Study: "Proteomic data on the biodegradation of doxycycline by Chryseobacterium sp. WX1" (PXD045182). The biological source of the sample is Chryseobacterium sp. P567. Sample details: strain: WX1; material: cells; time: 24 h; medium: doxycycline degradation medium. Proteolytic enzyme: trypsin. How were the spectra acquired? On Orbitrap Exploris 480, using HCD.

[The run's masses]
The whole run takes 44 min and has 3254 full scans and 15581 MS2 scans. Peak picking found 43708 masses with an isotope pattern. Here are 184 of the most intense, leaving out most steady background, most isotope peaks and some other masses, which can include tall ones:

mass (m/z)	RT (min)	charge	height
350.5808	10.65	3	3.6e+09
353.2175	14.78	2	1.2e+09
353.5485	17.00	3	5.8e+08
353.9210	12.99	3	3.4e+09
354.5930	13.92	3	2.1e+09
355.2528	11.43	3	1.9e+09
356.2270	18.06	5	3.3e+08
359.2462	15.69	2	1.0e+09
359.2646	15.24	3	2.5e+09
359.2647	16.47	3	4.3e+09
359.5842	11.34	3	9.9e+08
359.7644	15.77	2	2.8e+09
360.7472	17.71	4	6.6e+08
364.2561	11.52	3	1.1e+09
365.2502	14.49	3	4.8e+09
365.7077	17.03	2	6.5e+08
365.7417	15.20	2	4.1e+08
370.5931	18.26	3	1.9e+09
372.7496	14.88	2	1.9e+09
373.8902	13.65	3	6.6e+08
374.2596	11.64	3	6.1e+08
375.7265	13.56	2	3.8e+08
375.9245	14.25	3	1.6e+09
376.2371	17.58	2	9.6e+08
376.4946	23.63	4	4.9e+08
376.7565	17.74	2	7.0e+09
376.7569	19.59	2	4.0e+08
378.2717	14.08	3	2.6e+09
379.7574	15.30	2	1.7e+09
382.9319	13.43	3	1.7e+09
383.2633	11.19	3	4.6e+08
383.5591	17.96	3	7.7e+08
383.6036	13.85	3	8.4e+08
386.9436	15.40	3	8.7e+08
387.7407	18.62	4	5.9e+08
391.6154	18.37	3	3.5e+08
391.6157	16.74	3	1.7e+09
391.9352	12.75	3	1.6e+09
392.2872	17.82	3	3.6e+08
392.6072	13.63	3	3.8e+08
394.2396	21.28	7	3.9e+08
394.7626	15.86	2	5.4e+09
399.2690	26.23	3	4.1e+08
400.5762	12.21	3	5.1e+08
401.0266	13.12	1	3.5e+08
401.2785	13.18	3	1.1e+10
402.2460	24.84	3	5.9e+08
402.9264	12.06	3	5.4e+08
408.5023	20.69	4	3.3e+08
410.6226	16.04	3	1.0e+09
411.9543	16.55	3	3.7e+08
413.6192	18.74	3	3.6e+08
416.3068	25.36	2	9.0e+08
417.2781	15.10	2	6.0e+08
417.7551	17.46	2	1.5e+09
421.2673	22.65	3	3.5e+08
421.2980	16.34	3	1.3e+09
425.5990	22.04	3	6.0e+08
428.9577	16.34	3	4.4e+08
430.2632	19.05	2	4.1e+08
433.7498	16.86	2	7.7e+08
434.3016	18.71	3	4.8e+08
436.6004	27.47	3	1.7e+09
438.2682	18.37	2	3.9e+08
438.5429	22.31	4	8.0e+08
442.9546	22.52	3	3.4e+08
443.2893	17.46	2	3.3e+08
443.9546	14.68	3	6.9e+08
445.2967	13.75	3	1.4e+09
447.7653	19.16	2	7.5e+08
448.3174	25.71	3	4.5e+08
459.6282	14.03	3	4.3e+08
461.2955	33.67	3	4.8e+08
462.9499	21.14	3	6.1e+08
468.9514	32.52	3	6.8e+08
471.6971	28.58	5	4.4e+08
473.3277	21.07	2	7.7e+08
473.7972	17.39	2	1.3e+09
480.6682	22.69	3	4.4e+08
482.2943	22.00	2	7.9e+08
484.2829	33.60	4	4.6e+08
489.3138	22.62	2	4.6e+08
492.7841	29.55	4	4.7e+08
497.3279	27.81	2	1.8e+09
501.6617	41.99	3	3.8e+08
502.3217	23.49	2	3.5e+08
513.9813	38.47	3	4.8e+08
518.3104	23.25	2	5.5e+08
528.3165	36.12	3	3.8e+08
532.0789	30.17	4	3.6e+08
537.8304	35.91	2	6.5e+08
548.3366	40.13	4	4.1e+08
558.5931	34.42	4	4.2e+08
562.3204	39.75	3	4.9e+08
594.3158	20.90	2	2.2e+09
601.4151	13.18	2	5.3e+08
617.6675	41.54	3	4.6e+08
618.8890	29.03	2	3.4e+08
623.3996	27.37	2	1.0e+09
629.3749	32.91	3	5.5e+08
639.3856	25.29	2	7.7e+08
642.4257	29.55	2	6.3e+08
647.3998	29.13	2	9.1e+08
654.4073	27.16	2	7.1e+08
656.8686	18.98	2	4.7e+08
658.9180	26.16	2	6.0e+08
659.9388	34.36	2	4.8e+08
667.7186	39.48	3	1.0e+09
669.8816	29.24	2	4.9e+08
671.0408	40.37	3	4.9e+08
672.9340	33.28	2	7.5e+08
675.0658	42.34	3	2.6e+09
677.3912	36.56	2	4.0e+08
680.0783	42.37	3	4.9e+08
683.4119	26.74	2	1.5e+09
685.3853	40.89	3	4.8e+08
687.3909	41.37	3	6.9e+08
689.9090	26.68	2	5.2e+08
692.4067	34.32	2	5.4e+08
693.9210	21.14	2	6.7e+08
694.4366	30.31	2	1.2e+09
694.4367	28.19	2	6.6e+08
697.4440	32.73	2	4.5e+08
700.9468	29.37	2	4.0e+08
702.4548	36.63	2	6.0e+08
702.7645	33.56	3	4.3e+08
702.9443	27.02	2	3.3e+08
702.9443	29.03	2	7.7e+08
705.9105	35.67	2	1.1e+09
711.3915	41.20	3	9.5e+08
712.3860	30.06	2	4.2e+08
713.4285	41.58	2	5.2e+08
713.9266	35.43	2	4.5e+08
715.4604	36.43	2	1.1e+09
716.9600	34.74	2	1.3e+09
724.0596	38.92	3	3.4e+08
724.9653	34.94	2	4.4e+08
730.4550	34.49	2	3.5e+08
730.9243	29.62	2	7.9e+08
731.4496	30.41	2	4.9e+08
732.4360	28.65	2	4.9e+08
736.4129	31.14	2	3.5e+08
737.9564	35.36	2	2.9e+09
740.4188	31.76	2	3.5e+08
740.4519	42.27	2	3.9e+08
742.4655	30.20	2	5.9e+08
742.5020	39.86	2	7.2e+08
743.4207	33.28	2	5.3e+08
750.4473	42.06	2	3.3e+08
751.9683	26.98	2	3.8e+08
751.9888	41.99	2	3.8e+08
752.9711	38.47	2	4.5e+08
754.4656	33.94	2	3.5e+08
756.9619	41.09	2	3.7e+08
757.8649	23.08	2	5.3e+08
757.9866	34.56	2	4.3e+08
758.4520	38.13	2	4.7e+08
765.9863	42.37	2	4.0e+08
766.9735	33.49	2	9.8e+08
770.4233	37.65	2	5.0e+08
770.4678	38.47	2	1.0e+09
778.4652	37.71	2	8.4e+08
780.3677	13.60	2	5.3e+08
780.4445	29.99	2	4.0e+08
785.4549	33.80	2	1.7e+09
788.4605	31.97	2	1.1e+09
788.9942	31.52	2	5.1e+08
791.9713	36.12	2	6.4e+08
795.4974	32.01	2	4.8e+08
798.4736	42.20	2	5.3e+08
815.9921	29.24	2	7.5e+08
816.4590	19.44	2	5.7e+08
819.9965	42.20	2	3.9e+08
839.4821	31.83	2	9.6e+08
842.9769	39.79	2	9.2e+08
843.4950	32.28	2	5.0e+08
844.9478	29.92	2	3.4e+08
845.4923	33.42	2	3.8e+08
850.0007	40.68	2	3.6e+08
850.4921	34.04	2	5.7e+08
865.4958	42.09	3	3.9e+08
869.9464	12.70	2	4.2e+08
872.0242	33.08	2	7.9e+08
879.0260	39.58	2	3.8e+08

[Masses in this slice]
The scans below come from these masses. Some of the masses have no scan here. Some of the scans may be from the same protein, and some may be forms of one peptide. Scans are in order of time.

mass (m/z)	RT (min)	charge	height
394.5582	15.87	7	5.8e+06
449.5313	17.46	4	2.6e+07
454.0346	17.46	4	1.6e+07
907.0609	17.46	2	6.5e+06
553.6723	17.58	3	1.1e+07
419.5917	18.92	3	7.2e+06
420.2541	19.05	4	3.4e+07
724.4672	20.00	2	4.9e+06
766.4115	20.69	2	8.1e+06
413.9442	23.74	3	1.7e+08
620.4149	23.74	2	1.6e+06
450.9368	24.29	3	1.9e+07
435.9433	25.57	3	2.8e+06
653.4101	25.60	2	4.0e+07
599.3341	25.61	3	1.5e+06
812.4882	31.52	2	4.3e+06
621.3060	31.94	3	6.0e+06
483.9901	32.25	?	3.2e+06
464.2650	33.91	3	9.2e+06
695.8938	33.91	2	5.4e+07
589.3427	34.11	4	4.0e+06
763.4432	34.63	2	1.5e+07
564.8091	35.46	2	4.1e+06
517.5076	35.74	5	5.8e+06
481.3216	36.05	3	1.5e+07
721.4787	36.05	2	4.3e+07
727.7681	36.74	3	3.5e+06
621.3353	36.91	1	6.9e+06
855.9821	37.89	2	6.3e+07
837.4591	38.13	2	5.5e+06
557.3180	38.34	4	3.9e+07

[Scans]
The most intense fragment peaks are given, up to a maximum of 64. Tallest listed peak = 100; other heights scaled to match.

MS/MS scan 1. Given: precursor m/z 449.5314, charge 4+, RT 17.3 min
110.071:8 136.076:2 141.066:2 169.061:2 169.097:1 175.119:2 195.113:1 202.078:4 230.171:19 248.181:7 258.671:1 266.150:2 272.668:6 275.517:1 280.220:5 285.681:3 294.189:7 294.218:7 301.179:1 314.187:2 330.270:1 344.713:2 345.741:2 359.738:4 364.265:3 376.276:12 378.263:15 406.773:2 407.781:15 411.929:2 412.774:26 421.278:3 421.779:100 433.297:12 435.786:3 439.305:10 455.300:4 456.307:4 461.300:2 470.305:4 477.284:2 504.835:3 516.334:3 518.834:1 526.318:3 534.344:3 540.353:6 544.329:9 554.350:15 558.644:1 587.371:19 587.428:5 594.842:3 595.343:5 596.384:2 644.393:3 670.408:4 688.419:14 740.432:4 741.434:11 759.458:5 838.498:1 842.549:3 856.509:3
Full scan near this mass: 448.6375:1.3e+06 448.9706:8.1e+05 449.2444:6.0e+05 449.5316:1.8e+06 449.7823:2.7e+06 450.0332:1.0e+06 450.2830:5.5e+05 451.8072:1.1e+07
Assignments: {"376.276": "y1", "433.297": "y2", "516.334": "y3", "258.671": "y3++", "587.371": "y4", "294.189": "y4++", "688.419": "y5", "344.713": "y5++", "759.458": "y6", "856.509": "y7", "477.284": "y8++", "587.428": "b1", "294.218": "b1++", "378.263": "b3++", "842.549": "b4", "421.779": "b4++", "470.305": "b5++", "518.834": "b6++", "554.350": "b7++", "670.408": "y5-H2O", "838.498": "y7-H2O", "412.774": "b4-H2O++", "461.300": "b5-H2O++", "141.066": "T[Dehydrated]G internal", "169.097": "PA internal", "195.113": "PP internal", "266.150": "PPA internal", "230.171": "tag ion"}
Best match: [TMT6plex]-K[TMT6plex]PASPPATAT[Dehydrated]GK[TMT6plex] - 0.75 / [TMT6plex]-K[TMT6plex]PASPPAT[Dehydrated]ATGK[TMT6plex] - 0.10
The peaks do not settle the modification site.

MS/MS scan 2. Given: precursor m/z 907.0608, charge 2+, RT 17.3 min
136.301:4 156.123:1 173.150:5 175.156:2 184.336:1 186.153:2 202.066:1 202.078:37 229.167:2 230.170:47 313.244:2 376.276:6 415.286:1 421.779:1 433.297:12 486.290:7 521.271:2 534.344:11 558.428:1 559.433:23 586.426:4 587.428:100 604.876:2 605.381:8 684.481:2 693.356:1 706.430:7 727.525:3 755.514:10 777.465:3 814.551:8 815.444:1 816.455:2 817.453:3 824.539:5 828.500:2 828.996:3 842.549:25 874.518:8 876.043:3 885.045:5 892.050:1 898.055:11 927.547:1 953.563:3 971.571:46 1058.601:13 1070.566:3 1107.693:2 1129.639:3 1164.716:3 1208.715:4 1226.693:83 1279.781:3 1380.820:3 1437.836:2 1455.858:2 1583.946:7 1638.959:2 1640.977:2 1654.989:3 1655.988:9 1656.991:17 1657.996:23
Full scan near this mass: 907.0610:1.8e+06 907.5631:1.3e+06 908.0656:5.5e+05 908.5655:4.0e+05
Assignments: {"376.276": "y1", "433.297": "y2", "534.344": "y3", "605.381": "y4", "706.430": "y5", "777.465": "y6", "874.518": "y7", "971.571": "y8", "486.290": "y8++", "1058.601": "y9", "1129.639": "y10", "1226.693": "y11", "587.428": "b1", "684.481": "b2", "755.514": "b3", "842.549": "b4", "1107.693": "b7", "604.876": "b8++", "1279.781": "b9", "1380.820": "b10", "1437.836": "b11", "415.286": "y2-H2O", "953.563": "y8-H2O", "824.539": "b4-H2O", "559.433": "a1", "727.525": "a3", "814.551": "a4", "898.055": "p-H2O++", "521.271": "PASPPA internal", "230.170": "tag ion"}
Best match: [TMT6plex]-K[TMT6plex]PASPPATATGK[TMT6plex] - 0.99

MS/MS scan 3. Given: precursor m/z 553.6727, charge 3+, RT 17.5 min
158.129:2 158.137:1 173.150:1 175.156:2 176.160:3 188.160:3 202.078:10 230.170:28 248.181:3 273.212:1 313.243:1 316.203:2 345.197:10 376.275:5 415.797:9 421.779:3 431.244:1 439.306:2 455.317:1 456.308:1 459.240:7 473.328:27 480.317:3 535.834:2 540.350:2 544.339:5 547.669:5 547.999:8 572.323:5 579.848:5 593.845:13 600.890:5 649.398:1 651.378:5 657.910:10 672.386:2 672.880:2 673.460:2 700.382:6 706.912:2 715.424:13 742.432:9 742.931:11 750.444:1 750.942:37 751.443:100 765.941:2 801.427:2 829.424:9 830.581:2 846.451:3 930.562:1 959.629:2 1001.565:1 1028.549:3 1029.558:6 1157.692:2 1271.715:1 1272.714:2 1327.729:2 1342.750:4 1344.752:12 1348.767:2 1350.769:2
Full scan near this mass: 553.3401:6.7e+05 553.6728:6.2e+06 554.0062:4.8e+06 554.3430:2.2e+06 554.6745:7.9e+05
Assignments: {"376.275": "y1", "473.328": "y2", "830.581": "y3", "415.797": "y3++", "959.629": "y4", "480.317": "y4++", "600.890": "y6++", "657.910": "y7++", "345.197": "b1", "459.240": "b2", "572.323": "b3", "700.382": "b4", "829.424": "b5", "593.845": "b6++", "455.317": "y2-H2O", "535.834": "y5-NH3++", "649.398": "y7-NH3++", "431.244": "a2", "672.386": "a4", "801.427": "a5", "547.669": "p-H2O+++", "547.999": "p-NH3+++", "230.170": "tag ion"}
Best match: [TMT6plex]-DNLQEK[TMT6plex]PK[TMT6plex] - 0.99

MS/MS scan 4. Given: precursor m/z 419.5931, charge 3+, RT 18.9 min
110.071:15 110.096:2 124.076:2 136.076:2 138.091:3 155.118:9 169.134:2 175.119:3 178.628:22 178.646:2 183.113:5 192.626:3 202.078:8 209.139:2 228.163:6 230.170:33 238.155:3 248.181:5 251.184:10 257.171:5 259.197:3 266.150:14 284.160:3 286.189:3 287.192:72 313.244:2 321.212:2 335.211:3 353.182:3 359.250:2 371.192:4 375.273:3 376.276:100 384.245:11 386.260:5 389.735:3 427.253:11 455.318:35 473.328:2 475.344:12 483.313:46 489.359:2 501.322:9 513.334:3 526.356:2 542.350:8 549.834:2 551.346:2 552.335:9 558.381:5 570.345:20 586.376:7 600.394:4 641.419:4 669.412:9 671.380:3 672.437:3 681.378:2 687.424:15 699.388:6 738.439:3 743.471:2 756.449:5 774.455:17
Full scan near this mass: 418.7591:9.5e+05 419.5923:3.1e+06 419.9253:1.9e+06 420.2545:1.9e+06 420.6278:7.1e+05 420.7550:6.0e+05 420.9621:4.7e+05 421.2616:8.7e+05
Assignments: {"376.276": "y1", "475.344": "y2", "558.381": "y3", "687.424": "y4", "774.455": "y5", "287.192": "b1", "384.245": "b2", "483.313": "b3", "570.345": "b4", "699.388": "b5", "359.250": "y1-NH3", "669.412": "y4-H2O", "335.211": "y4-H2O++", "756.449": "y5-H2O", "552.335": "b4-H2O", "681.378": "b5-H2O", "259.197": "a1", "455.318": "a3", "542.350": "a4", "155.118": "T[Dehydrated]V-CO internal", "183.113": "T[Dehydrated]V internal", "266.150": "PVS-H2O internal", "284.160": "PVS internal", "230.170": "tag ion"}
Best match: [TMT6plex]-GPVSET[Dehydrated]VK[TMT6plex] - 0.90

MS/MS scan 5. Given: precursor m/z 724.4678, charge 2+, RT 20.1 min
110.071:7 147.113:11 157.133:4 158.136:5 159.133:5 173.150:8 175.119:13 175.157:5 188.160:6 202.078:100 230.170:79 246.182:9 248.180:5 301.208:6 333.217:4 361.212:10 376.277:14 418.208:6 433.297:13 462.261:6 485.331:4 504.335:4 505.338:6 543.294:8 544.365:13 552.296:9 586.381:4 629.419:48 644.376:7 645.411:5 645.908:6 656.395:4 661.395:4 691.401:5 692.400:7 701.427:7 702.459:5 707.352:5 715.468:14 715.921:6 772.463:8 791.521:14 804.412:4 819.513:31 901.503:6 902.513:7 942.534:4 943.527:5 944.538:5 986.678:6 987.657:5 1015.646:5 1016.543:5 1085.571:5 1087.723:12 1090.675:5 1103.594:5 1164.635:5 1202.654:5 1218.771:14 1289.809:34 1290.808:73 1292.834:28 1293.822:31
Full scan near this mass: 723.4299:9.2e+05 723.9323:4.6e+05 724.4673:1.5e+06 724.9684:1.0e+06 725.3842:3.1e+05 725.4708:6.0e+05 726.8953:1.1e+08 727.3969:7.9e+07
Assignments: {"376.277": "y1", "433.297": "y2", "629.419": "y4", "986.678": "y5", "1087.723": "y6", "544.365": "y6++", "361.212": "b1", "462.261": "b2", "819.513": "b3", "1015.646": "b5", "485.331": "y5-NH3++", "333.217": "a1", "791.521": "a3", "715.468": "p-H2O++", "230.170": "tag ion"}
Best match: [TMT6plex]-MTK[TMT6plex]PVGK[TMT6plex] - 0.55

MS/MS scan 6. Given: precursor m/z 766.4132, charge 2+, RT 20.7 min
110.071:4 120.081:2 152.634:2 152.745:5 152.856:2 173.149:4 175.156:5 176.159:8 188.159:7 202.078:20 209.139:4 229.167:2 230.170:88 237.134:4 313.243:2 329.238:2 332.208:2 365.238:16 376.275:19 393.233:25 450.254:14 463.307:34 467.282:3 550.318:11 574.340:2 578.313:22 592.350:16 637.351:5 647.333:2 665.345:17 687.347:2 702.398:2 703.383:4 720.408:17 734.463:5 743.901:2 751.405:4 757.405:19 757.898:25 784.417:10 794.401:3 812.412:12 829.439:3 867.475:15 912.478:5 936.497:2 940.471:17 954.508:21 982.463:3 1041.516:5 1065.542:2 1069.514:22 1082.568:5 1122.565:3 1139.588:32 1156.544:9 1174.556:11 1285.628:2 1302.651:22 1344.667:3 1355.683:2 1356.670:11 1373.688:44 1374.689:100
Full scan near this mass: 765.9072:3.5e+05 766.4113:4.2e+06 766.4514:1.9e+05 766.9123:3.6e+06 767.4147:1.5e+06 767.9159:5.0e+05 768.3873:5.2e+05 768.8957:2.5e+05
Assignments: {"376.275": "y1", "463.307": "y2", "592.350": "y3", "720.408": "y4", "867.475": "y5", "954.508": "y6", "1082.568": "y7", "1139.588": "y8", "393.233": "b1", "450.254": "b2", "578.313": "b3", "665.345": "b4", "812.412": "b5", "940.471": "b6", "1069.514": "b7", "1156.544": "b8", "574.340": "y3-H2O", "702.398": "y4-H2O", "703.383": "y4-NH3", "936.497": "y6-H2O", "1065.542": "y7-NH3", "1122.565": "y8-NH3", "647.333": "b4-H2O", "794.401": "b5-H2O", "365.238": "a1", "550.318": "a3", "637.351": "a4", "784.417": "a5", "912.478": "a6", "1041.516": "a7", "757.405": "p-H2O++", "757.898": "p-NH3++", "120.081": "immonium F", "230.170": "tag ion"}
Best match: [TMT6plex]-YGQSFQESK[TMT6plex] - 0.99

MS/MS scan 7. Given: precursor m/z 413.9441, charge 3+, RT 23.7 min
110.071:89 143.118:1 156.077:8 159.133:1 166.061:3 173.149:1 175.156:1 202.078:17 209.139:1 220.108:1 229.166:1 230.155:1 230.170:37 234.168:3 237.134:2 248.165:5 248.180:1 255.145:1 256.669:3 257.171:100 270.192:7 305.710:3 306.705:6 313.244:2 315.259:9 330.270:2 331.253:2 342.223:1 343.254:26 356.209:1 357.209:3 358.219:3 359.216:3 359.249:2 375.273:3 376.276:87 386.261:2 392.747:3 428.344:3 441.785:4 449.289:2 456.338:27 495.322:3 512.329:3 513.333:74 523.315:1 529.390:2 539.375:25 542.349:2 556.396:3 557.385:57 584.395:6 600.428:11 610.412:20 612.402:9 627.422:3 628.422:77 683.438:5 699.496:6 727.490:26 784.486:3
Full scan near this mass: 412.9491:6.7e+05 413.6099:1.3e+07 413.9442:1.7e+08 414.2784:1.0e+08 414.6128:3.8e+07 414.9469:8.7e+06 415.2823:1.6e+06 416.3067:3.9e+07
Assignments: {"376.276": "y1", "513.333": "y2", "257.171": "y2++", "612.402": "y3", "306.705": "y3++", "683.438": "y4", "342.223": "y4++", "784.486": "y5", "392.747": "y5++", "449.289": "y6++", "343.254": "b1", "456.338": "b2", "557.385": "b3", "628.422": "b4", "727.490": "b5", "359.249": "y1-NH3", "495.322": "y2-H2O", "539.375": "b3-H2O", "610.412": "b4-H2O", "315.259": "a1", "428.344": "a2", "529.390": "a3", "600.428": "a4", "699.496": "a5", "209.139": "VH-CO internal", "237.134": "VH internal", "110.071": "immonium H", "230.170": "tag ion"}
Best match: [TMT6plex]-IITAVHK[TMT6plex] - 0.99

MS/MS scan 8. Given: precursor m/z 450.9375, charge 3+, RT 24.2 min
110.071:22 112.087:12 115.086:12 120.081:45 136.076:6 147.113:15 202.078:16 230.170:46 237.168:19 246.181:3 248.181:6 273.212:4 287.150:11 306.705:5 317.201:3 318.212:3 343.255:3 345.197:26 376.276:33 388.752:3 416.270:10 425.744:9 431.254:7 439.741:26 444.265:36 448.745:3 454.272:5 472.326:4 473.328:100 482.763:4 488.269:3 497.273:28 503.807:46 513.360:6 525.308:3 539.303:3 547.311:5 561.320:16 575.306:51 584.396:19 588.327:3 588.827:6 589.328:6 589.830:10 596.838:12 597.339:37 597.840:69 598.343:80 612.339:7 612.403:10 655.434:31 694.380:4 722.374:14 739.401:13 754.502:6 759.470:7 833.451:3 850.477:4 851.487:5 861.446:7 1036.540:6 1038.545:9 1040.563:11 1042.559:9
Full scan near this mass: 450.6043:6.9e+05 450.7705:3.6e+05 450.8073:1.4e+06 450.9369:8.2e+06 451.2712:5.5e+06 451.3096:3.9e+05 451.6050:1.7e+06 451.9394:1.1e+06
Assignments: {"376.276": "y1", "473.328": "y2", "237.168": "y2++", "388.752": "y4++", "454.272": "y5++", "503.807": "y6++", "345.197": "b1", "444.265": "b2", "575.306": "b3", "722.374": "b4", "439.741": "b5++", "488.269": "b6++", "612.403": "y3-NH3", "306.705": "y3-NH3++", "759.470": "y4-NH3", "861.446": "b5-NH3", "317.201": "a1", "416.270": "a2", "547.311": "a3", "694.380": "a4", "112.087": "immonium R-NH3", "120.081": "immonium F", "230.170": "tag ion"}
Best match: [TMT6plex]-DVMFRPK[TMT6plex] - 0.99

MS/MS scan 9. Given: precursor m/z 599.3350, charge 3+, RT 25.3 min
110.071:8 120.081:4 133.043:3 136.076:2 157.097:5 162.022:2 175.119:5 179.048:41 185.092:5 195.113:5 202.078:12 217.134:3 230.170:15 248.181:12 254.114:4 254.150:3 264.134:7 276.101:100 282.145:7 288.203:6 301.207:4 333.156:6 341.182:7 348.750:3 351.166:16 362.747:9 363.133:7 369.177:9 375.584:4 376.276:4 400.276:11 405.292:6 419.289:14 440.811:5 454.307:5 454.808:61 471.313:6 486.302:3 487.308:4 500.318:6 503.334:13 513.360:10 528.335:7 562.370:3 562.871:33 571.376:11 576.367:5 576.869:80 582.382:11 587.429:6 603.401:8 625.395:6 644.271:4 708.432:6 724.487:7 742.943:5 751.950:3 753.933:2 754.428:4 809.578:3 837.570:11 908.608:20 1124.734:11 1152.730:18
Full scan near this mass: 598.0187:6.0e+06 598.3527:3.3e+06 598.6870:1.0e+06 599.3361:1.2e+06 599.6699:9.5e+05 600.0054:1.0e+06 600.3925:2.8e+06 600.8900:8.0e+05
Assignments: {"179.048": "y1", "276.101": "y2", "363.133": "y3", "644.271": "y6", "587.429": "b1", "724.487": "b2", "362.747": "b2++", "837.570": "b3", "419.289": "b3++", "908.608": "b4", "454.808": "b4++", "503.334": "b5++", "1152.730": "b6", "576.869": "b6++", "625.395": "b7++", "708.432": "b9-H2O++", "751.950": "b10-H2O++", "809.578": "a3", "1124.734": "a6", "157.097": "PS-CO internal", "185.092": "PS internal", "195.113": "PP internal", "264.134": "PPS-H2O internal", "282.145": "PPS internal", "369.177": "PPSS internal", "110.071": "immonium H", "120.081": "immonium F", "133.043": "immonium C(cam)", "230.170": "tag ion"}
Best match: [TMT6plex]-K[TMT6plex]HLAPFPPSSPC[Carbamidomethyl] - 0.99

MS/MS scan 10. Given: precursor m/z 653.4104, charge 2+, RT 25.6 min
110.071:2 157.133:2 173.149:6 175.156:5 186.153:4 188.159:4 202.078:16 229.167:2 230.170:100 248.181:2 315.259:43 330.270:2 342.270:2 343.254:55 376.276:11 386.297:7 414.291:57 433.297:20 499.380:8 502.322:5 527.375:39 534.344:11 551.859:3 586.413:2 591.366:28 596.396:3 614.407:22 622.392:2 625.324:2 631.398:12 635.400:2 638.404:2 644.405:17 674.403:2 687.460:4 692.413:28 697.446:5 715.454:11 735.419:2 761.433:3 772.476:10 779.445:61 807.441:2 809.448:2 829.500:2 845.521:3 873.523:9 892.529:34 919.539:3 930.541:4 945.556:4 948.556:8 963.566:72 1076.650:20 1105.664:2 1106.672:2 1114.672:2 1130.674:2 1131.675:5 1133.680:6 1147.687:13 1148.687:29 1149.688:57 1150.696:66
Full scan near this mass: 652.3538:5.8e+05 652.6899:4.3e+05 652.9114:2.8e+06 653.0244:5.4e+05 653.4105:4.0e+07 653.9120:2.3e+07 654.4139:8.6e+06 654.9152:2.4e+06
Assignments: {"376.276": "y1", "433.297": "y2", "534.344": "y3", "591.366": "y4", "692.413": "y5", "779.445": "y6", "892.529": "y7", "963.566": "y8", "343.254": "b1", "414.291": "b2", "527.375": "b3", "614.407": "b4", "715.454": "b5", "772.476": "b6", "873.523": "b7", "930.541": "b8", "674.403": "y5-H2O", "761.433": "y6-H2O", "945.556": "y8-H2O", "596.396": "b4-H2O", "697.446": "b5-H2O", "315.259": "a1", "386.297": "a2", "499.380": "a3", "586.413": "a4", "687.460": "a5", "644.405": "p-H2O++", "230.170": "tag ion"}
Best match: [TMT6plex]-IALSTGTGK[TMT6plex] - 0.99

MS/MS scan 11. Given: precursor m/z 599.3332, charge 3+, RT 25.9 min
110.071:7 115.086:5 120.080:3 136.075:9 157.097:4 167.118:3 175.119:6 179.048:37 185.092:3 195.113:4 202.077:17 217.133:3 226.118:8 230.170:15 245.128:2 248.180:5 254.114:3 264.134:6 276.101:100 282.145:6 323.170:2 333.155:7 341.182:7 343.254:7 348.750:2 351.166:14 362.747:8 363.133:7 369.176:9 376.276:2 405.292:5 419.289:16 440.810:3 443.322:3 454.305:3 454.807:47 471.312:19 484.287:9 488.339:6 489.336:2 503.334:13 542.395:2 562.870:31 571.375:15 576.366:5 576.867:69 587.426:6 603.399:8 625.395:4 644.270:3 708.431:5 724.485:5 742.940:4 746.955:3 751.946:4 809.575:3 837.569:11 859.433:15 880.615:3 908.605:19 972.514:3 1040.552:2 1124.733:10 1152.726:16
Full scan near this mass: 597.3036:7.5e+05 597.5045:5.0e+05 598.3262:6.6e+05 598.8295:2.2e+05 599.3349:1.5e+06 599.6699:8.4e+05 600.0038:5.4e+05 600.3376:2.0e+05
Same precursor as scan 9. Shared peaks include scan 9's b5++, b6, b6++, b7++, y1, y2, y3 and y6.
Assignments: {"179.048": "y1", "276.101": "y2", "363.133": "y3", "644.270": "y6", "587.426": "b1", "724.485": "b2", "362.747": "b2++", "837.569": "b3", "419.289": "b3++", "908.605": "b4", "454.807": "b4++", "503.334": "b5++", "1152.726": "b6", "576.867": "b6++", "625.395": "b7++", "708.431": "b9-H2O++", "751.946": "b10-H2O++", "809.575": "a3", "880.615": "a4", "1124.733": "a6", "157.097": "PS-CO internal", "167.118": "PP-CO internal", "185.092": "PS internal", "195.113": "PP internal", "217.133": "PF-CO internal", "245.128": "PF internal", "264.134": "PPS-H2O internal", "282.145": "PPS internal", "369.176": "PPSS internal", "110.071": "immonium H", "120.080": "immonium F", "230.170": "tag ion"}
Best match: [TMT6plex]-K[TMT6plex]HLAPFPPSSPC[Carbamidomethyl] - 0.99

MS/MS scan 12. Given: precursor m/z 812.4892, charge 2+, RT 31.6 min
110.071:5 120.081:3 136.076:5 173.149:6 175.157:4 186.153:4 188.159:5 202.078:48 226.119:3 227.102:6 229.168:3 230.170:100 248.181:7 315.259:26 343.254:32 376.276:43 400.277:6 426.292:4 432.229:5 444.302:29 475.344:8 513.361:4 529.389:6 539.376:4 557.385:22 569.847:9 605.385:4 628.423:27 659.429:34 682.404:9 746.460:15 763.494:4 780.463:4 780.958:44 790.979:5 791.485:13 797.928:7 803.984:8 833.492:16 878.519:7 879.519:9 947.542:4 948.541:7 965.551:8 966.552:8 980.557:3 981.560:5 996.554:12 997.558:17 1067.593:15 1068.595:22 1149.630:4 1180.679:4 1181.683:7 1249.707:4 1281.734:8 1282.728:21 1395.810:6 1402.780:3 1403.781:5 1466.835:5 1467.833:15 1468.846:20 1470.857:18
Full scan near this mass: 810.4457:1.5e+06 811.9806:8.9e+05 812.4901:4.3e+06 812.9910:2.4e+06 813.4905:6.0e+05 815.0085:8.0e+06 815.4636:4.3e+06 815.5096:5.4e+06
Assignments: {"376.276": "y1", "475.344": "y2", "659.429": "y4", "746.460": "y5", "833.492": "y6", "996.554": "y7", "1067.593": "y8", "1180.679": "y9", "1281.734": "y10", "343.254": "b1", "444.302": "b2", "557.385": "b3", "628.423": "b4", "791.485": "b5", "878.519": "b6", "965.551": "b7", "1149.630": "b9", "426.292": "b2-H2O", "539.376": "b3-H2O", "947.542": "b7-H2O", "315.259": "a1", "529.389": "a3", "763.494": "a5", "136.076": "immonium Y", "230.170": "tag ion", "966.552": "b7 isotope"}
Best match: [TMT6plex]-ITIAYSSPSVK[TMT6plex] - 0.99

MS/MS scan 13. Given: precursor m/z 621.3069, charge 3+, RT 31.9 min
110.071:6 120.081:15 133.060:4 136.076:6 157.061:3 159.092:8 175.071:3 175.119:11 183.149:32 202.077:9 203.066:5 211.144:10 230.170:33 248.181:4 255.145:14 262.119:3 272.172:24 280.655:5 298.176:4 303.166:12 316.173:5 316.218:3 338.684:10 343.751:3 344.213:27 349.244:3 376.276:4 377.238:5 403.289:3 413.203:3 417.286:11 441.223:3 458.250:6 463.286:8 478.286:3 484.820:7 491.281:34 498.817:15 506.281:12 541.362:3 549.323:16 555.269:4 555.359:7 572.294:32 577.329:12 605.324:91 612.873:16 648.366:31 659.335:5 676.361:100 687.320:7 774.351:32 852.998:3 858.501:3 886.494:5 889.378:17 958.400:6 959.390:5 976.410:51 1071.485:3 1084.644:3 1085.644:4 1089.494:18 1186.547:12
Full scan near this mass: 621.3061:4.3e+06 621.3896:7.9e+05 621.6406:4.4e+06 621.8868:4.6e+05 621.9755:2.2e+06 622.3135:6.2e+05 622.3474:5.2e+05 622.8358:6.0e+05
Assignments: {"175.119": "y1", "272.172": "y2", "458.250": "y3", "572.294": "y4", "687.320": "y5", "774.351": "y6", "889.378": "y7", "976.410": "y8", "1089.494": "y9", "1186.547": "y10", "344.213": "b1", "491.281": "b2", "605.324": "b3", "676.361": "b4", "886.494": "b6", "255.145": "y2-NH3", "441.223": "y3-NH3", "555.269": "y4-NH3", "958.400": "y8-H2O", "959.390": "y8-NH3", "1071.485": "y9-H2O", "659.335": "b4-NH3", "316.218": "a1", "463.286": "a2", "577.329": "a3", "648.366": "a4", "858.501": "a6", "175.071": "SD-CO internal", "183.149": "PL-CO internal", "203.066": "SD internal", "211.144": "PL internal", "262.119": "FN internal", "298.176": "PLS internal", "413.203": "PLSD internal", "120.081": "immonium F", "159.092": "immonium W", "230.170": "tag ion"}
Best match: [TMT6plex]-NFNAPLSDSDNWPR - 0.99

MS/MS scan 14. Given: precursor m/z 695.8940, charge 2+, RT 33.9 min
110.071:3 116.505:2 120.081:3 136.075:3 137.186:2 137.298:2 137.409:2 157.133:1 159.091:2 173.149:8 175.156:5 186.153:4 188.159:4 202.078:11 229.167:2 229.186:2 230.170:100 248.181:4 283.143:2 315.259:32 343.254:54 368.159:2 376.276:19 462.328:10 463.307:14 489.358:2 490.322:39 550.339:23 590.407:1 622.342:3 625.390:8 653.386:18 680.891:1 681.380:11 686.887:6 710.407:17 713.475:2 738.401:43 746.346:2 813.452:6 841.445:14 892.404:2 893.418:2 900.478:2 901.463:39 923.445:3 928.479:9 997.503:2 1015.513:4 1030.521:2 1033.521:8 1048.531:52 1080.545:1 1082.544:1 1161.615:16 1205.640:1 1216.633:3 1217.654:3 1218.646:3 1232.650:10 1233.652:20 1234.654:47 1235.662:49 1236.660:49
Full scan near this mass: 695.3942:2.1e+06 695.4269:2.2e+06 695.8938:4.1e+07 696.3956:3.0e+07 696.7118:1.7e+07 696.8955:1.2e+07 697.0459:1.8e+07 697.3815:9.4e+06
Assignments: {"376.276": "y1", "463.307": "y2", "550.339": "y3", "681.380": "y4", "738.401": "y5", "901.463": "y6", "1048.531": "y7", "343.254": "b1", "490.322": "b2", "653.386": "b3", "710.407": "b4", "841.445": "b5", "928.479": "b6", "1015.513": "b7", "1030.521": "y7-H2O", "997.503": "b7-H2O", "315.259": "a1", "462.328": "a2", "625.390": "a3", "813.452": "a5", "900.478": "a6", "686.887": "p-H2O++", "368.159": "FYG internal", "120.081": "immonium F", "136.075": "immonium Y", "230.170": "tag ion"}
Best match: [TMT6plex]-LFYGMSSK[TMT6plex] - 0.99

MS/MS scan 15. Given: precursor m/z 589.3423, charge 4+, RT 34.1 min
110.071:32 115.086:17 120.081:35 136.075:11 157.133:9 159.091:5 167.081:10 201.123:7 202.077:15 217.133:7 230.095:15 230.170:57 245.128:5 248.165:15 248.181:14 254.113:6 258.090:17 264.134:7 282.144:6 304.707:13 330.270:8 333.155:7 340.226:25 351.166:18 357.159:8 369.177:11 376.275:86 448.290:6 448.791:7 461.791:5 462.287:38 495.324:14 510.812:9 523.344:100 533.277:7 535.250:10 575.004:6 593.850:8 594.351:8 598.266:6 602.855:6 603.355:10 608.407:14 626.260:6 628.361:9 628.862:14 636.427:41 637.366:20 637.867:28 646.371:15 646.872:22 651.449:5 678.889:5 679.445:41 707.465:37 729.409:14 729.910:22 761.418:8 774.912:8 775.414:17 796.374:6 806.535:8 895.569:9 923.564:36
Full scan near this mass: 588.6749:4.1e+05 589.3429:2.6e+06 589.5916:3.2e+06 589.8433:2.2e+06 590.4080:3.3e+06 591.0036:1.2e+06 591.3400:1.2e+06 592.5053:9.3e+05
Assignments: {"376.275": "y1", "523.344": "y2", "636.427": "y3", "707.465": "y4", "806.535": "y5", "495.324": "b2", "248.165": "b2++", "608.407": "b3", "304.707": "b3++", "679.445": "b4", "340.226": "b4++", "923.564": "b6", "462.287": "b6++", "510.812": "b7++", "602.855": "b9++", "646.371": "b10++", "774.912": "b12++", "593.850": "b9-H2O++", "637.366": "b10-H2O++", "330.270": "a1", "651.449": "a4", "895.569": "a6", "217.133": "PF-CO internal", "230.095": "PC[Carbamidomethyl]-CO internal", "245.128": "PF internal", "258.090": "PC[Carbamidomethyl] internal", "264.134": "PPS-H2O internal", "282.144": "PPS internal", "357.159": "PC[Carbamidomethyl]V internal", "369.177": "PPSS internal", "626.260": "PPSSPC[Carbamidomethyl] internal", "110.071": "immonium H", "120.081": "immonium F", "230.170": "tag ion", "594.351": "b9-H2O++ isotope", "637.867": "b10-H2O++ isotope", "646.872": "b10++ isotope"}
Best match: K[TMT6plex]HLAPFPPSSPC[Carbamidomethyl]VALFK[TMT6plex] - 0.90 / [TMT6plex]-KHLAPFPPSSPC[Carbamidomethyl]VALFK[TMT6plex] - 0.10
The peaks do not settle the modification site.

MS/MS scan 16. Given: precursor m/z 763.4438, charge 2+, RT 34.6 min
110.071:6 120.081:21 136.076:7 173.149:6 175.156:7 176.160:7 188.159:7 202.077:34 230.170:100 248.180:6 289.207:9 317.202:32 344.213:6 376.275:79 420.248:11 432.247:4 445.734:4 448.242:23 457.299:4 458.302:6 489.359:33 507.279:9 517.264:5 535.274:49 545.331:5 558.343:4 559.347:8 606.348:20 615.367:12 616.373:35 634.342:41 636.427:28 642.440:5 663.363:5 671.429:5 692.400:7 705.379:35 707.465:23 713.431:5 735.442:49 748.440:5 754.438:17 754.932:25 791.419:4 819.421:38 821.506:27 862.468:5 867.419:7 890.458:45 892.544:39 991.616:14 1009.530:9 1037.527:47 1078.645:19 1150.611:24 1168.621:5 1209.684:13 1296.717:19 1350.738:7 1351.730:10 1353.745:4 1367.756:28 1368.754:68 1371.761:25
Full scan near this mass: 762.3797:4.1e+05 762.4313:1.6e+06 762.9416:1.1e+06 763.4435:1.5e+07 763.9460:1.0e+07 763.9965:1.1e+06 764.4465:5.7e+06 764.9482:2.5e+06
Assignments: {"376.275": "y1", "489.359": "y2", "636.427": "y3", "707.465": "y4", "821.506": "y5", "892.544": "y6", "991.616": "y7", "1078.645": "y8", "1209.684": "y9", "317.202": "b1", "448.242": "b2", "535.274": "b3", "634.342": "b4", "705.379": "b5", "819.421": "b6", "890.458": "b7", "1037.527": "b8", "1150.611": "b9", "517.264": "b3-H2O", "289.207": "a1", "420.248": "a2", "507.279": "a3", "606.348": "a4", "862.468": "a7", "1009.530": "a8", "754.438": "p-H2O++", "754.932": "p-NH3++", "120.081": "immonium F", "230.170": "tag ion"}
Best match: [TMT6plex]-SMSVANAFIK[TMT6plex] - 0.99

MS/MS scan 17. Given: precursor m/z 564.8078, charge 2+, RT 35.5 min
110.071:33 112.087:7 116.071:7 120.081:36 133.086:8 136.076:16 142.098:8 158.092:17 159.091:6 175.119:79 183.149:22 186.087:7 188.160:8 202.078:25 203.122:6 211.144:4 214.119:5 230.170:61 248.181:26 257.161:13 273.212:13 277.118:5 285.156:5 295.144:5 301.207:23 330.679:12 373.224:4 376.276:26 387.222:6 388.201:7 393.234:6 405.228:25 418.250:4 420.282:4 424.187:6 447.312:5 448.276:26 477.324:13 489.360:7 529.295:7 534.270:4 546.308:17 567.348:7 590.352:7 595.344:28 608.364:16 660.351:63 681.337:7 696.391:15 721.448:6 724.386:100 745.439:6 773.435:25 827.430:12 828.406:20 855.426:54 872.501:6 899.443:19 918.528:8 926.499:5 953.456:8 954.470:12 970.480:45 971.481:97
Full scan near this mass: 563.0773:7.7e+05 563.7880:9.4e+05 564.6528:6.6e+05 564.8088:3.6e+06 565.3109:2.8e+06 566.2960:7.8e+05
Assignments: {"175.119": "y1", "405.228": "y3", "534.270": "y4", "681.337": "y5", "828.406": "y6", "301.207": "b1", "448.276": "b2", "595.344": "b3", "724.386": "b4", "855.426": "b5", "158.092": "y1-NH3", "257.161": "y2-NH3", "388.201": "y3-NH3", "273.212": "a1", "420.282": "a2", "567.348": "a3", "696.391": "a4", "827.430": "a5", "424.187": "FFE internal", "112.087": "immonium R-NH3", "120.081": "immonium F", "230.170": "tag ion"}
Best match: [TMT6plex]-AFFEMVR - 0.99

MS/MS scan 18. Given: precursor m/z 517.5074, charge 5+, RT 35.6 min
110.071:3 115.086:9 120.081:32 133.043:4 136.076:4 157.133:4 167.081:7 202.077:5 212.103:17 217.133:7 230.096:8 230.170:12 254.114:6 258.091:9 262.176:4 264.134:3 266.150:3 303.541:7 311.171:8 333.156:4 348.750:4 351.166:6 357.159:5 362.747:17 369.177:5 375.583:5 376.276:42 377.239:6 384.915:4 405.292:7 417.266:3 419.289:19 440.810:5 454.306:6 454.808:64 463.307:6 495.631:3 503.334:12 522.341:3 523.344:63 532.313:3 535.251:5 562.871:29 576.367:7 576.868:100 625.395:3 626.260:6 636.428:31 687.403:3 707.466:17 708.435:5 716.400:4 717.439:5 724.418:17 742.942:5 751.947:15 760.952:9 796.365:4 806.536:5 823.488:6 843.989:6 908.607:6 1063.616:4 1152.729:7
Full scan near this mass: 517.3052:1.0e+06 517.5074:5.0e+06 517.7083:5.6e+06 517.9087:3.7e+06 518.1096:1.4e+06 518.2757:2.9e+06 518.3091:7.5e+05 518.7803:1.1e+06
Relative to scan 15, this peptide measures about 229.16 Da heavier. Recurring here: scan 15's y1, y2, y3, y4 and y5. Moved by the same mass, divided by the ion's charge: that scan's b2++ to 362.747, b3++ to 419.289, b4 to 908.607, b4++ to 454.808, b6 to 1152.729.
Assignments: {"376.276": "y1", "523.344": "y2", "262.176": "y2++", "636.428": "y3", "707.466": "y4", "806.536": "y5", "1063.616": "y7", "532.313": "y7++", "716.400": "y11++", "362.747": "b2++", "419.289": "b3++", "908.607": "b4", "454.808": "b4++", "303.541": "b4+++", "503.334": "b5++", "1152.729": "b6", "576.868": "b6++", "384.915": "b6+++", "625.395": "b7++", "417.266": "b7+++", "717.439": "b9++", "760.952": "b10++", "708.435": "b9-H2O++", "751.947": "b10-H2O++", "230.096": "PC[Carbamidomethyl]-CO internal", "258.091": "PC[Carbamidomethyl] internal", "357.159": "PC[Carbamidomethyl]V internal", "369.177": "PPSS internal", "626.260": "PPSSPC[Carbamidomethyl] internal", "110.071": "immonium H", "120.081": "immonium F", "133.043": "immonium C(cam)", "230.170": "tag ion"}
Best match: [TMT6plex]-K[TMT6plex]HLAPFPPSSPC[Carbamidomethyl]VALFK[TMT6plex] - 0.99

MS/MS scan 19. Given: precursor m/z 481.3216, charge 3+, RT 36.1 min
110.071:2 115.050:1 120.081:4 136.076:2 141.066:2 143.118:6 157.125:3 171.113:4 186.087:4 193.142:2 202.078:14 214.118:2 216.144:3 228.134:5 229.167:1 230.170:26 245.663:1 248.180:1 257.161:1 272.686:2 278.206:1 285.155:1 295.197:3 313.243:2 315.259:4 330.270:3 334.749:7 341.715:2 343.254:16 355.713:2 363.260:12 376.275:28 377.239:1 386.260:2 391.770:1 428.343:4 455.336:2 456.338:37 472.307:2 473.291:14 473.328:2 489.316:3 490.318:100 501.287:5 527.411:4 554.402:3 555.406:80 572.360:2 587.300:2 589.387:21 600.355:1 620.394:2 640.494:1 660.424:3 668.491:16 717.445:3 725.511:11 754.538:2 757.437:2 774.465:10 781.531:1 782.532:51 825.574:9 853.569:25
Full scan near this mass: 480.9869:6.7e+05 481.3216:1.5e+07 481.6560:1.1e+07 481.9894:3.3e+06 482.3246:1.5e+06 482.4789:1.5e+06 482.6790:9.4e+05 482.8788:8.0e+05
Assignments: {"376.275": "y1", "490.318": "y2", "245.663": "y2++", "589.387": "y3", "295.197": "y3++", "660.424": "y4", "717.445": "y5", "774.465": "y6", "343.254": "b1", "456.338": "b2", "555.406": "b3", "668.491": "b4", "725.511": "b5", "782.532": "b6", "853.569": "b7", "472.307": "y2-H2O", "473.291": "y2-NH3", "572.360": "y3-NH3", "757.437": "y6-NH3", "315.259": "a1", "428.343": "a2", "527.411": "a3", "640.494": "a4", "754.538": "a6", "825.574": "a7", "115.050": "GG internal", "143.118": "IG-CO internal", "171.113": "IG internal", "186.087": "GGA internal", "214.118": "VN internal", "228.134": "IGG internal", "285.155": "AVN internal", "230.170": "tag ion"}
Best match: [TMT6plex]-LIVIGGAVNK[TMT6plex] - 0.99

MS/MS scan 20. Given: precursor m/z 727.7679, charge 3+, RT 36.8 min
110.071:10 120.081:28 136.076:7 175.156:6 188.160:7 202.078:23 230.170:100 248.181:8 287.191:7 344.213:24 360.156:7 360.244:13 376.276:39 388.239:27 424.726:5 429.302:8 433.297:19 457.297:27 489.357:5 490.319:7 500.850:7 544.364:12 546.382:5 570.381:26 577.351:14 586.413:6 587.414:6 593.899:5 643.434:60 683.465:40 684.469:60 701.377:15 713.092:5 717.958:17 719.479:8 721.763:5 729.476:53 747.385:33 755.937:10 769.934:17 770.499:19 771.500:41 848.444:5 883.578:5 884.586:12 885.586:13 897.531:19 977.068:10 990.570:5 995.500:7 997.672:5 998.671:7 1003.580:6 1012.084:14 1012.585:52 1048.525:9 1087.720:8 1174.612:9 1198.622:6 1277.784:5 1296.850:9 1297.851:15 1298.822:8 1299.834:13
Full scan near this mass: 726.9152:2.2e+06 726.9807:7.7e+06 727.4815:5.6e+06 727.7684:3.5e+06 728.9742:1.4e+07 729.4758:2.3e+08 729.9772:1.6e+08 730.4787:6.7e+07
Assignments: {"376.276": "y1", "433.297": "y2", "546.382": "y3", "643.434": "y4", "500.850": "y5++", "1087.720": "y6", "544.364": "y6++", "593.899": "y7++", "717.958": "y9++", "897.531": "y12++", "287.191": "b1", "388.239": "b2", "747.385": "b5", "995.500": "b7", "769.934": "b10++", "360.244": "a2", "457.297": "a3", "721.763": "p-H2O+++", "360.156": "PFD internal", "120.081": "immonium F", "230.170": "tag ion"}
Best match: [TMT6plex]-GTPFDFTVSK[TMT6plex]PIGK[TMT6plex] - 0.99

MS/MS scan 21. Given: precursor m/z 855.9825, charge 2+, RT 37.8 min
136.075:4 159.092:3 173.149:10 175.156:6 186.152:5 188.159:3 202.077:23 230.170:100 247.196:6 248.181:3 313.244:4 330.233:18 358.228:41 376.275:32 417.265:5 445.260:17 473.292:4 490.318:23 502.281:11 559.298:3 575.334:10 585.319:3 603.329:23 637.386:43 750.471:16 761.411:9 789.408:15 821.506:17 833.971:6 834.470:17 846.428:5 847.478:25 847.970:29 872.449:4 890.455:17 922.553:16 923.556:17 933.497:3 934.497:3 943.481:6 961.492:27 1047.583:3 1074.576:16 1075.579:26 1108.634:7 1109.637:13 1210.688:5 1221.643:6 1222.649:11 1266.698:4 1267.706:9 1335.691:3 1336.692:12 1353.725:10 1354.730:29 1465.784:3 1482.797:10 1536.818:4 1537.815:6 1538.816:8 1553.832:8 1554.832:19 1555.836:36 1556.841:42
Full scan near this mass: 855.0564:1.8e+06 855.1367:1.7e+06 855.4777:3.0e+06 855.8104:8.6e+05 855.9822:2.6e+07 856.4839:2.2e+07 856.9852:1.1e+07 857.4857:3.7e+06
Assignments: {"376.275": "y1", "490.318": "y2", "637.386": "y3", "750.471": "y4", "821.506": "y5", "922.553": "y6", "1108.634": "y7", "1266.698": "y9", "1353.725": "y10", "358.228": "b1", "445.260": "b2", "502.281": "b3", "603.329": "b4", "789.408": "b5", "890.455": "b6", "961.492": "b7", "1074.576": "b8", "1221.643": "b9", "1335.691": "b10", "473.292": "y2-NH3", "585.319": "b4-H2O", "872.449": "b6-H2O", "943.481": "b7-H2O", "330.233": "a1", "417.265": "a2", "575.334": "a4", "761.411": "a5", "933.497": "a7", "159.092": "immonium W", "230.170": "tag ion", "923.556": "y6 isotope", "934.497": "a7 isotope"}
Best match: [TMT6plex]-QSGTWTAIFNK[TMT6plex] - 0.99

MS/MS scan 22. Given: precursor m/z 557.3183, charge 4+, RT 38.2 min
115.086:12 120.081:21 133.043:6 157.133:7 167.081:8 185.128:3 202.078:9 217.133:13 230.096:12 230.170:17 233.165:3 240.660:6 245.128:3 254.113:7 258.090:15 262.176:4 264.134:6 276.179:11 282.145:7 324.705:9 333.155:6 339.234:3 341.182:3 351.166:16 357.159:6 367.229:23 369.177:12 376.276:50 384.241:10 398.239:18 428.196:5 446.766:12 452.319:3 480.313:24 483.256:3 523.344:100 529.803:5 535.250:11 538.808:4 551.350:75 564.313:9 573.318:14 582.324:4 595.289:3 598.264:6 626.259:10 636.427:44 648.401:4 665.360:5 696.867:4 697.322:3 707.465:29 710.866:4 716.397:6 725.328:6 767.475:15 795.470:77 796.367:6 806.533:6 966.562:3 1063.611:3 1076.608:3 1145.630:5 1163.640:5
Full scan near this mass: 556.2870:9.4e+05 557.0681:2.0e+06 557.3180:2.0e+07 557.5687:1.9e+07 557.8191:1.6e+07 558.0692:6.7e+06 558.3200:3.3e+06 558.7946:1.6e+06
Compared with scan 15, the neutral mass is about 128.10 Da lighter. Recurring here: that scan's y1, y2, y3, y4 and y5. Shifted by that mass, divided by the ion's charge: scan 15's b2 to 367.229 (b1 here), b3 to 480.313 (b2 here), b3++ to 240.660 (b2++ here), b4 to 551.350 (b3 here), b4++ to 276.179 (b3++ here).
Assignments: {"376.276": "y1", "523.344": "y2", "262.176": "y2++", "636.427": "y3", "707.465": "y4", "806.533": "y5", "966.562": "y6", "1063.611": "y7", "716.397": "y11++", "367.229": "b1", "480.313": "b2", "240.660": "b2++", "551.350": "b3", "276.179": "b3++", "648.401": "b4", "324.705": "b4++", "795.470": "b5", "398.239": "b5++", "446.766": "b6++", "1076.608": "b8", "538.808": "b8++", "1163.640": "b9", "582.324": "b9++", "710.866": "b11++", "529.803": "b8-H2O++", "1145.630": "b9-H2O", "573.318": "b9-H2O++", "339.234": "a1", "452.319": "a2", "767.475": "a5", "157.133": "LA-CO internal", "185.128": "LA internal", "217.133": "PF-CO internal", "230.096": "PC[Carbamidomethyl]-CO internal", "245.128": "PF internal", "258.090": "PC[Carbamidomethyl] internal", "264.134": "PPS-H2O internal", "282.145": "PPS internal", "357.159": "PC[Carbamidomethyl]V internal", "369.177": "PPSS internal", "428.196": "PC[Carbamidomethyl]VA internal", "626.259": "PPSSPC[Carbamidomethyl] internal", "120.081": "immonium F", "133.043": "immonium C(cam)", "230.170": "tag ion"}
Best match: [TMT6plex]-HLAPFPPSSPC[Carbamidomethyl]VALFK[TMT6plex] - 0.99

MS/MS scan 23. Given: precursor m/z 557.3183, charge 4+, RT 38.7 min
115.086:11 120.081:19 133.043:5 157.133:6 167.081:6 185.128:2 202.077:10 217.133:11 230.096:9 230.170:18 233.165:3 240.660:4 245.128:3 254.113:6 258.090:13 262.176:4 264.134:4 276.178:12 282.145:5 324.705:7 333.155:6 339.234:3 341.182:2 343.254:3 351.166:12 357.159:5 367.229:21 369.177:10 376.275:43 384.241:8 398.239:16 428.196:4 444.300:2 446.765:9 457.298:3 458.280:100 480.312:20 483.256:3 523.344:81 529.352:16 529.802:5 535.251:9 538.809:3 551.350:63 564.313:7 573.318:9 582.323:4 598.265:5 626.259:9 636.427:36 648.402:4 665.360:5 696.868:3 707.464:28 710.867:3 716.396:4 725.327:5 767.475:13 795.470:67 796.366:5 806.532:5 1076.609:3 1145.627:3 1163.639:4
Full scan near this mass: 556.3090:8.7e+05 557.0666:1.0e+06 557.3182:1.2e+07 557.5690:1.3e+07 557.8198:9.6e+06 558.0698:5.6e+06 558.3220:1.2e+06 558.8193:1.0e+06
The same precursor as scan 22. Recurring here: that scan's b11++, y1, y2, y2++, y3, y4, y5 and y11++.
Assignments: {"376.275": "y1", "523.344": "y2", "262.176": "y2++", "636.427": "y3", "707.464": "y4", "806.532": "y5", "716.396": "y11++", "367.229": "b1", "480.312": "b2", "240.660": "b2++", "551.350": "b3", "276.178": "b3++", "648.402": "b4", "324.705": "b4++", "795.470": "b5", "398.239": "b5++", "446.765": "b6++", "1076.609": "b8", "538.809": "b8++", "1163.639": "b9", "582.323": "b9++", "710.867": "b11++", "529.802": "b8-H2O++", "1145.627": "b9-H2O", "573.318": "b9-H2O++", "339.234": "a1", "767.475": "a5", "157.133": "LA-CO internal", "185.128": "LA internal", "217.133": "PF-CO internal", "230.096": "PC[Carbamidomethyl]-CO internal", "245.128": "PF internal", "258.090": "PC[Carbamidomethyl] internal", "264.134": "PPS-H2O internal", "282.145": "PPS internal", "357.159": "PC[Carbamidomethyl]V internal", "369.177": "PPSS internal", "428.196": "PC[Carbamidomethyl]VA internal", "626.259": "PPSSPC[Carbamidomethyl] internal", "120.081": "immonium F", "133.043": "immonium C(cam)", "230.170": "tag ion"}
Best match: [TMT6plex]-HLAPFPPSSPC[Carbamidomethyl]VALFK[TMT6plex] - 0.99

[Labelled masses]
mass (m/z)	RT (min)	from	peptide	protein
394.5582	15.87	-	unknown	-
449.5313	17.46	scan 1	[TMT6plex]-K[TMT6plex]PASPPATAT[Dehydrated]GK[TMT6plex] (site uncertain)	DUF2911 domain-containing protein (A0A1Z3W282)
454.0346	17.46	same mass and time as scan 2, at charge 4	[TMT6plex]-K[TMT6plex]PASPPATATGK[TMT6plex]	DUF2911 domain-containing protein (A0A1Z3W282)
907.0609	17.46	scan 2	[TMT6plex]-K[TMT6plex]PASPPATATGK[TMT6plex]	DUF2911 domain-containing protein (A0A1Z3W282)
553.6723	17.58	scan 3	[TMT6plex]-DNLQEK[TMT6plex]PK[TMT6plex]	DNA polymerase III subunit alpha (A0A411DLM8)
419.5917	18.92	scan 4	[TMT6plex]-GPVSET[Dehydrated]VK[TMT6plex]	guaC
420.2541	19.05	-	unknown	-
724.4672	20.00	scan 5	[TMT6plex]-MTK[TMT6plex]PVGK[TMT6plex] (uncertain)	a variant or close relative of Cyanophycinase (A0A411DQF2), if the peptide is right
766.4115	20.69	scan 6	[TMT6plex]-YGQSFQESK[TMT6plex]	DNA polymerase III subunit alpha (A0A411DLM8)
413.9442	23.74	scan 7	[TMT6plex]-IITAVHK[TMT6plex]	guaC
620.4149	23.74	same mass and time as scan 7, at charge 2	[TMT6plex]-IITAVHK[TMT6plex]	guaC
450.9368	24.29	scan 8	[TMT6plex]-DVMFRPK[TMT6plex]	guaC
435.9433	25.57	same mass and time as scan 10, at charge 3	[TMT6plex]-IALSTGTGK[TMT6plex]	guaC
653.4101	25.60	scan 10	[TMT6plex]-IALSTGTGK[TMT6plex]	guaC
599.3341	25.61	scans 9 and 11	[TMT6plex]-K[TMT6plex]HLAPFPPSSPC[Carbamidomethyl]	BrxA/BrxB family bacilliredoxin (A0A1Z3W628)
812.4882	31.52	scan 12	[TMT6plex]-ITIAYSSPSVK[TMT6plex]	DUF2911 domain-containing protein (A0A1Z3W282)
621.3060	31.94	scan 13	[TMT6plex]-NFNAPLSDSDNWPR	DNA polymerase III subunit alpha (A0A411DLM8)
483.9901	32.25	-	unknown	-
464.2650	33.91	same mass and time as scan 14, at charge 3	[TMT6plex]-LFYGMSSK[TMT6plex]	guaC
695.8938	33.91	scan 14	[TMT6plex]-LFYGMSSK[TMT6plex]	guaC
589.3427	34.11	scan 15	K[TMT6plex]HLAPFPPSSPC[Carbamidomethyl]VALFK[TMT6plex] (site uncertain)	BrxA/BrxB family bacilliredoxin (A0A1Z3W628)
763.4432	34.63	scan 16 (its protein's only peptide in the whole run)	[TMT6plex]-SMSVANAFIK[TMT6plex]	fabH (rests on one peptide)
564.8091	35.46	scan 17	[TMT6plex]-AFFEMVR	DNA polymerase III subunit alpha (A0A411DLM8)
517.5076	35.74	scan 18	[TMT6plex]-K[TMT6plex]HLAPFPPSSPC[Carbamidomethyl]VALFK[TMT6plex]	BrxA/BrxB family bacilliredoxin (A0A1Z3W628)
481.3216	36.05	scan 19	[TMT6plex]-LIVIGGAVNK[TMT6plex]	Cyanophycinase (A0A411DQF2)
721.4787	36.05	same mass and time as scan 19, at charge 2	[TMT6plex]-LIVIGGAVNK[TMT6plex]	Cyanophycinase (A0A411DQF2)
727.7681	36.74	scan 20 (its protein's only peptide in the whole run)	[TMT6plex]-GTPFDFTVSK[TMT6plex]PIGK[TMT6plex]	Aldose 1-epimerase (A0A411DSX1) (rests on one peptide)
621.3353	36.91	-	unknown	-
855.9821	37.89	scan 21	[TMT6plex]-QSGTWTAIFNK[TMT6plex]	a variant or close relative of DUF2911 domain-containing protein (A0A1Z3W282)
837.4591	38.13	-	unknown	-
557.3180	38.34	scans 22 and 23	[TMT6plex]-HLAPFPPSSPC[Carbamidomethyl]VALFK[TMT6plex]	BrxA/BrxB family bacilliredoxin (A0A1Z3W628)

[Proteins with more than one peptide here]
- Scans 1, 2, 12 and 21: 3 peptides of DUF2911 domain-containing protein (EG352_07980, A0A1Z3W282, Chryseobacterium indologenes) or of its close relatives.
- Scans 3, 6, 13 and 17: 4 peptides of DNA polymerase III subunit alpha (EU348_08410, A0A411DLM8, Chryseobacterium indologenes). These scans cover residues 15-28, 120-127, 181-187 and 1211-1219 of its 1555 residues.
- Scans 4, 7, 8, 10 and 14: 5 peptides of GMP reductase (guaC, A0A0N0ZUN2, Chryseobacterium indologenes). These scans cover residues 13-19, 71-77, 99-107, 265-272 and 299-306 of its 346 residues.
- Scans 9, 11, 15, 18, 22 and 23: 3 peptides of BrxA/BrxB family bacilliredoxin (EG352_14525, A0A1Z3W628, Chryseobacterium indologenes). These scans cover residues 87-103 of its 136 residues.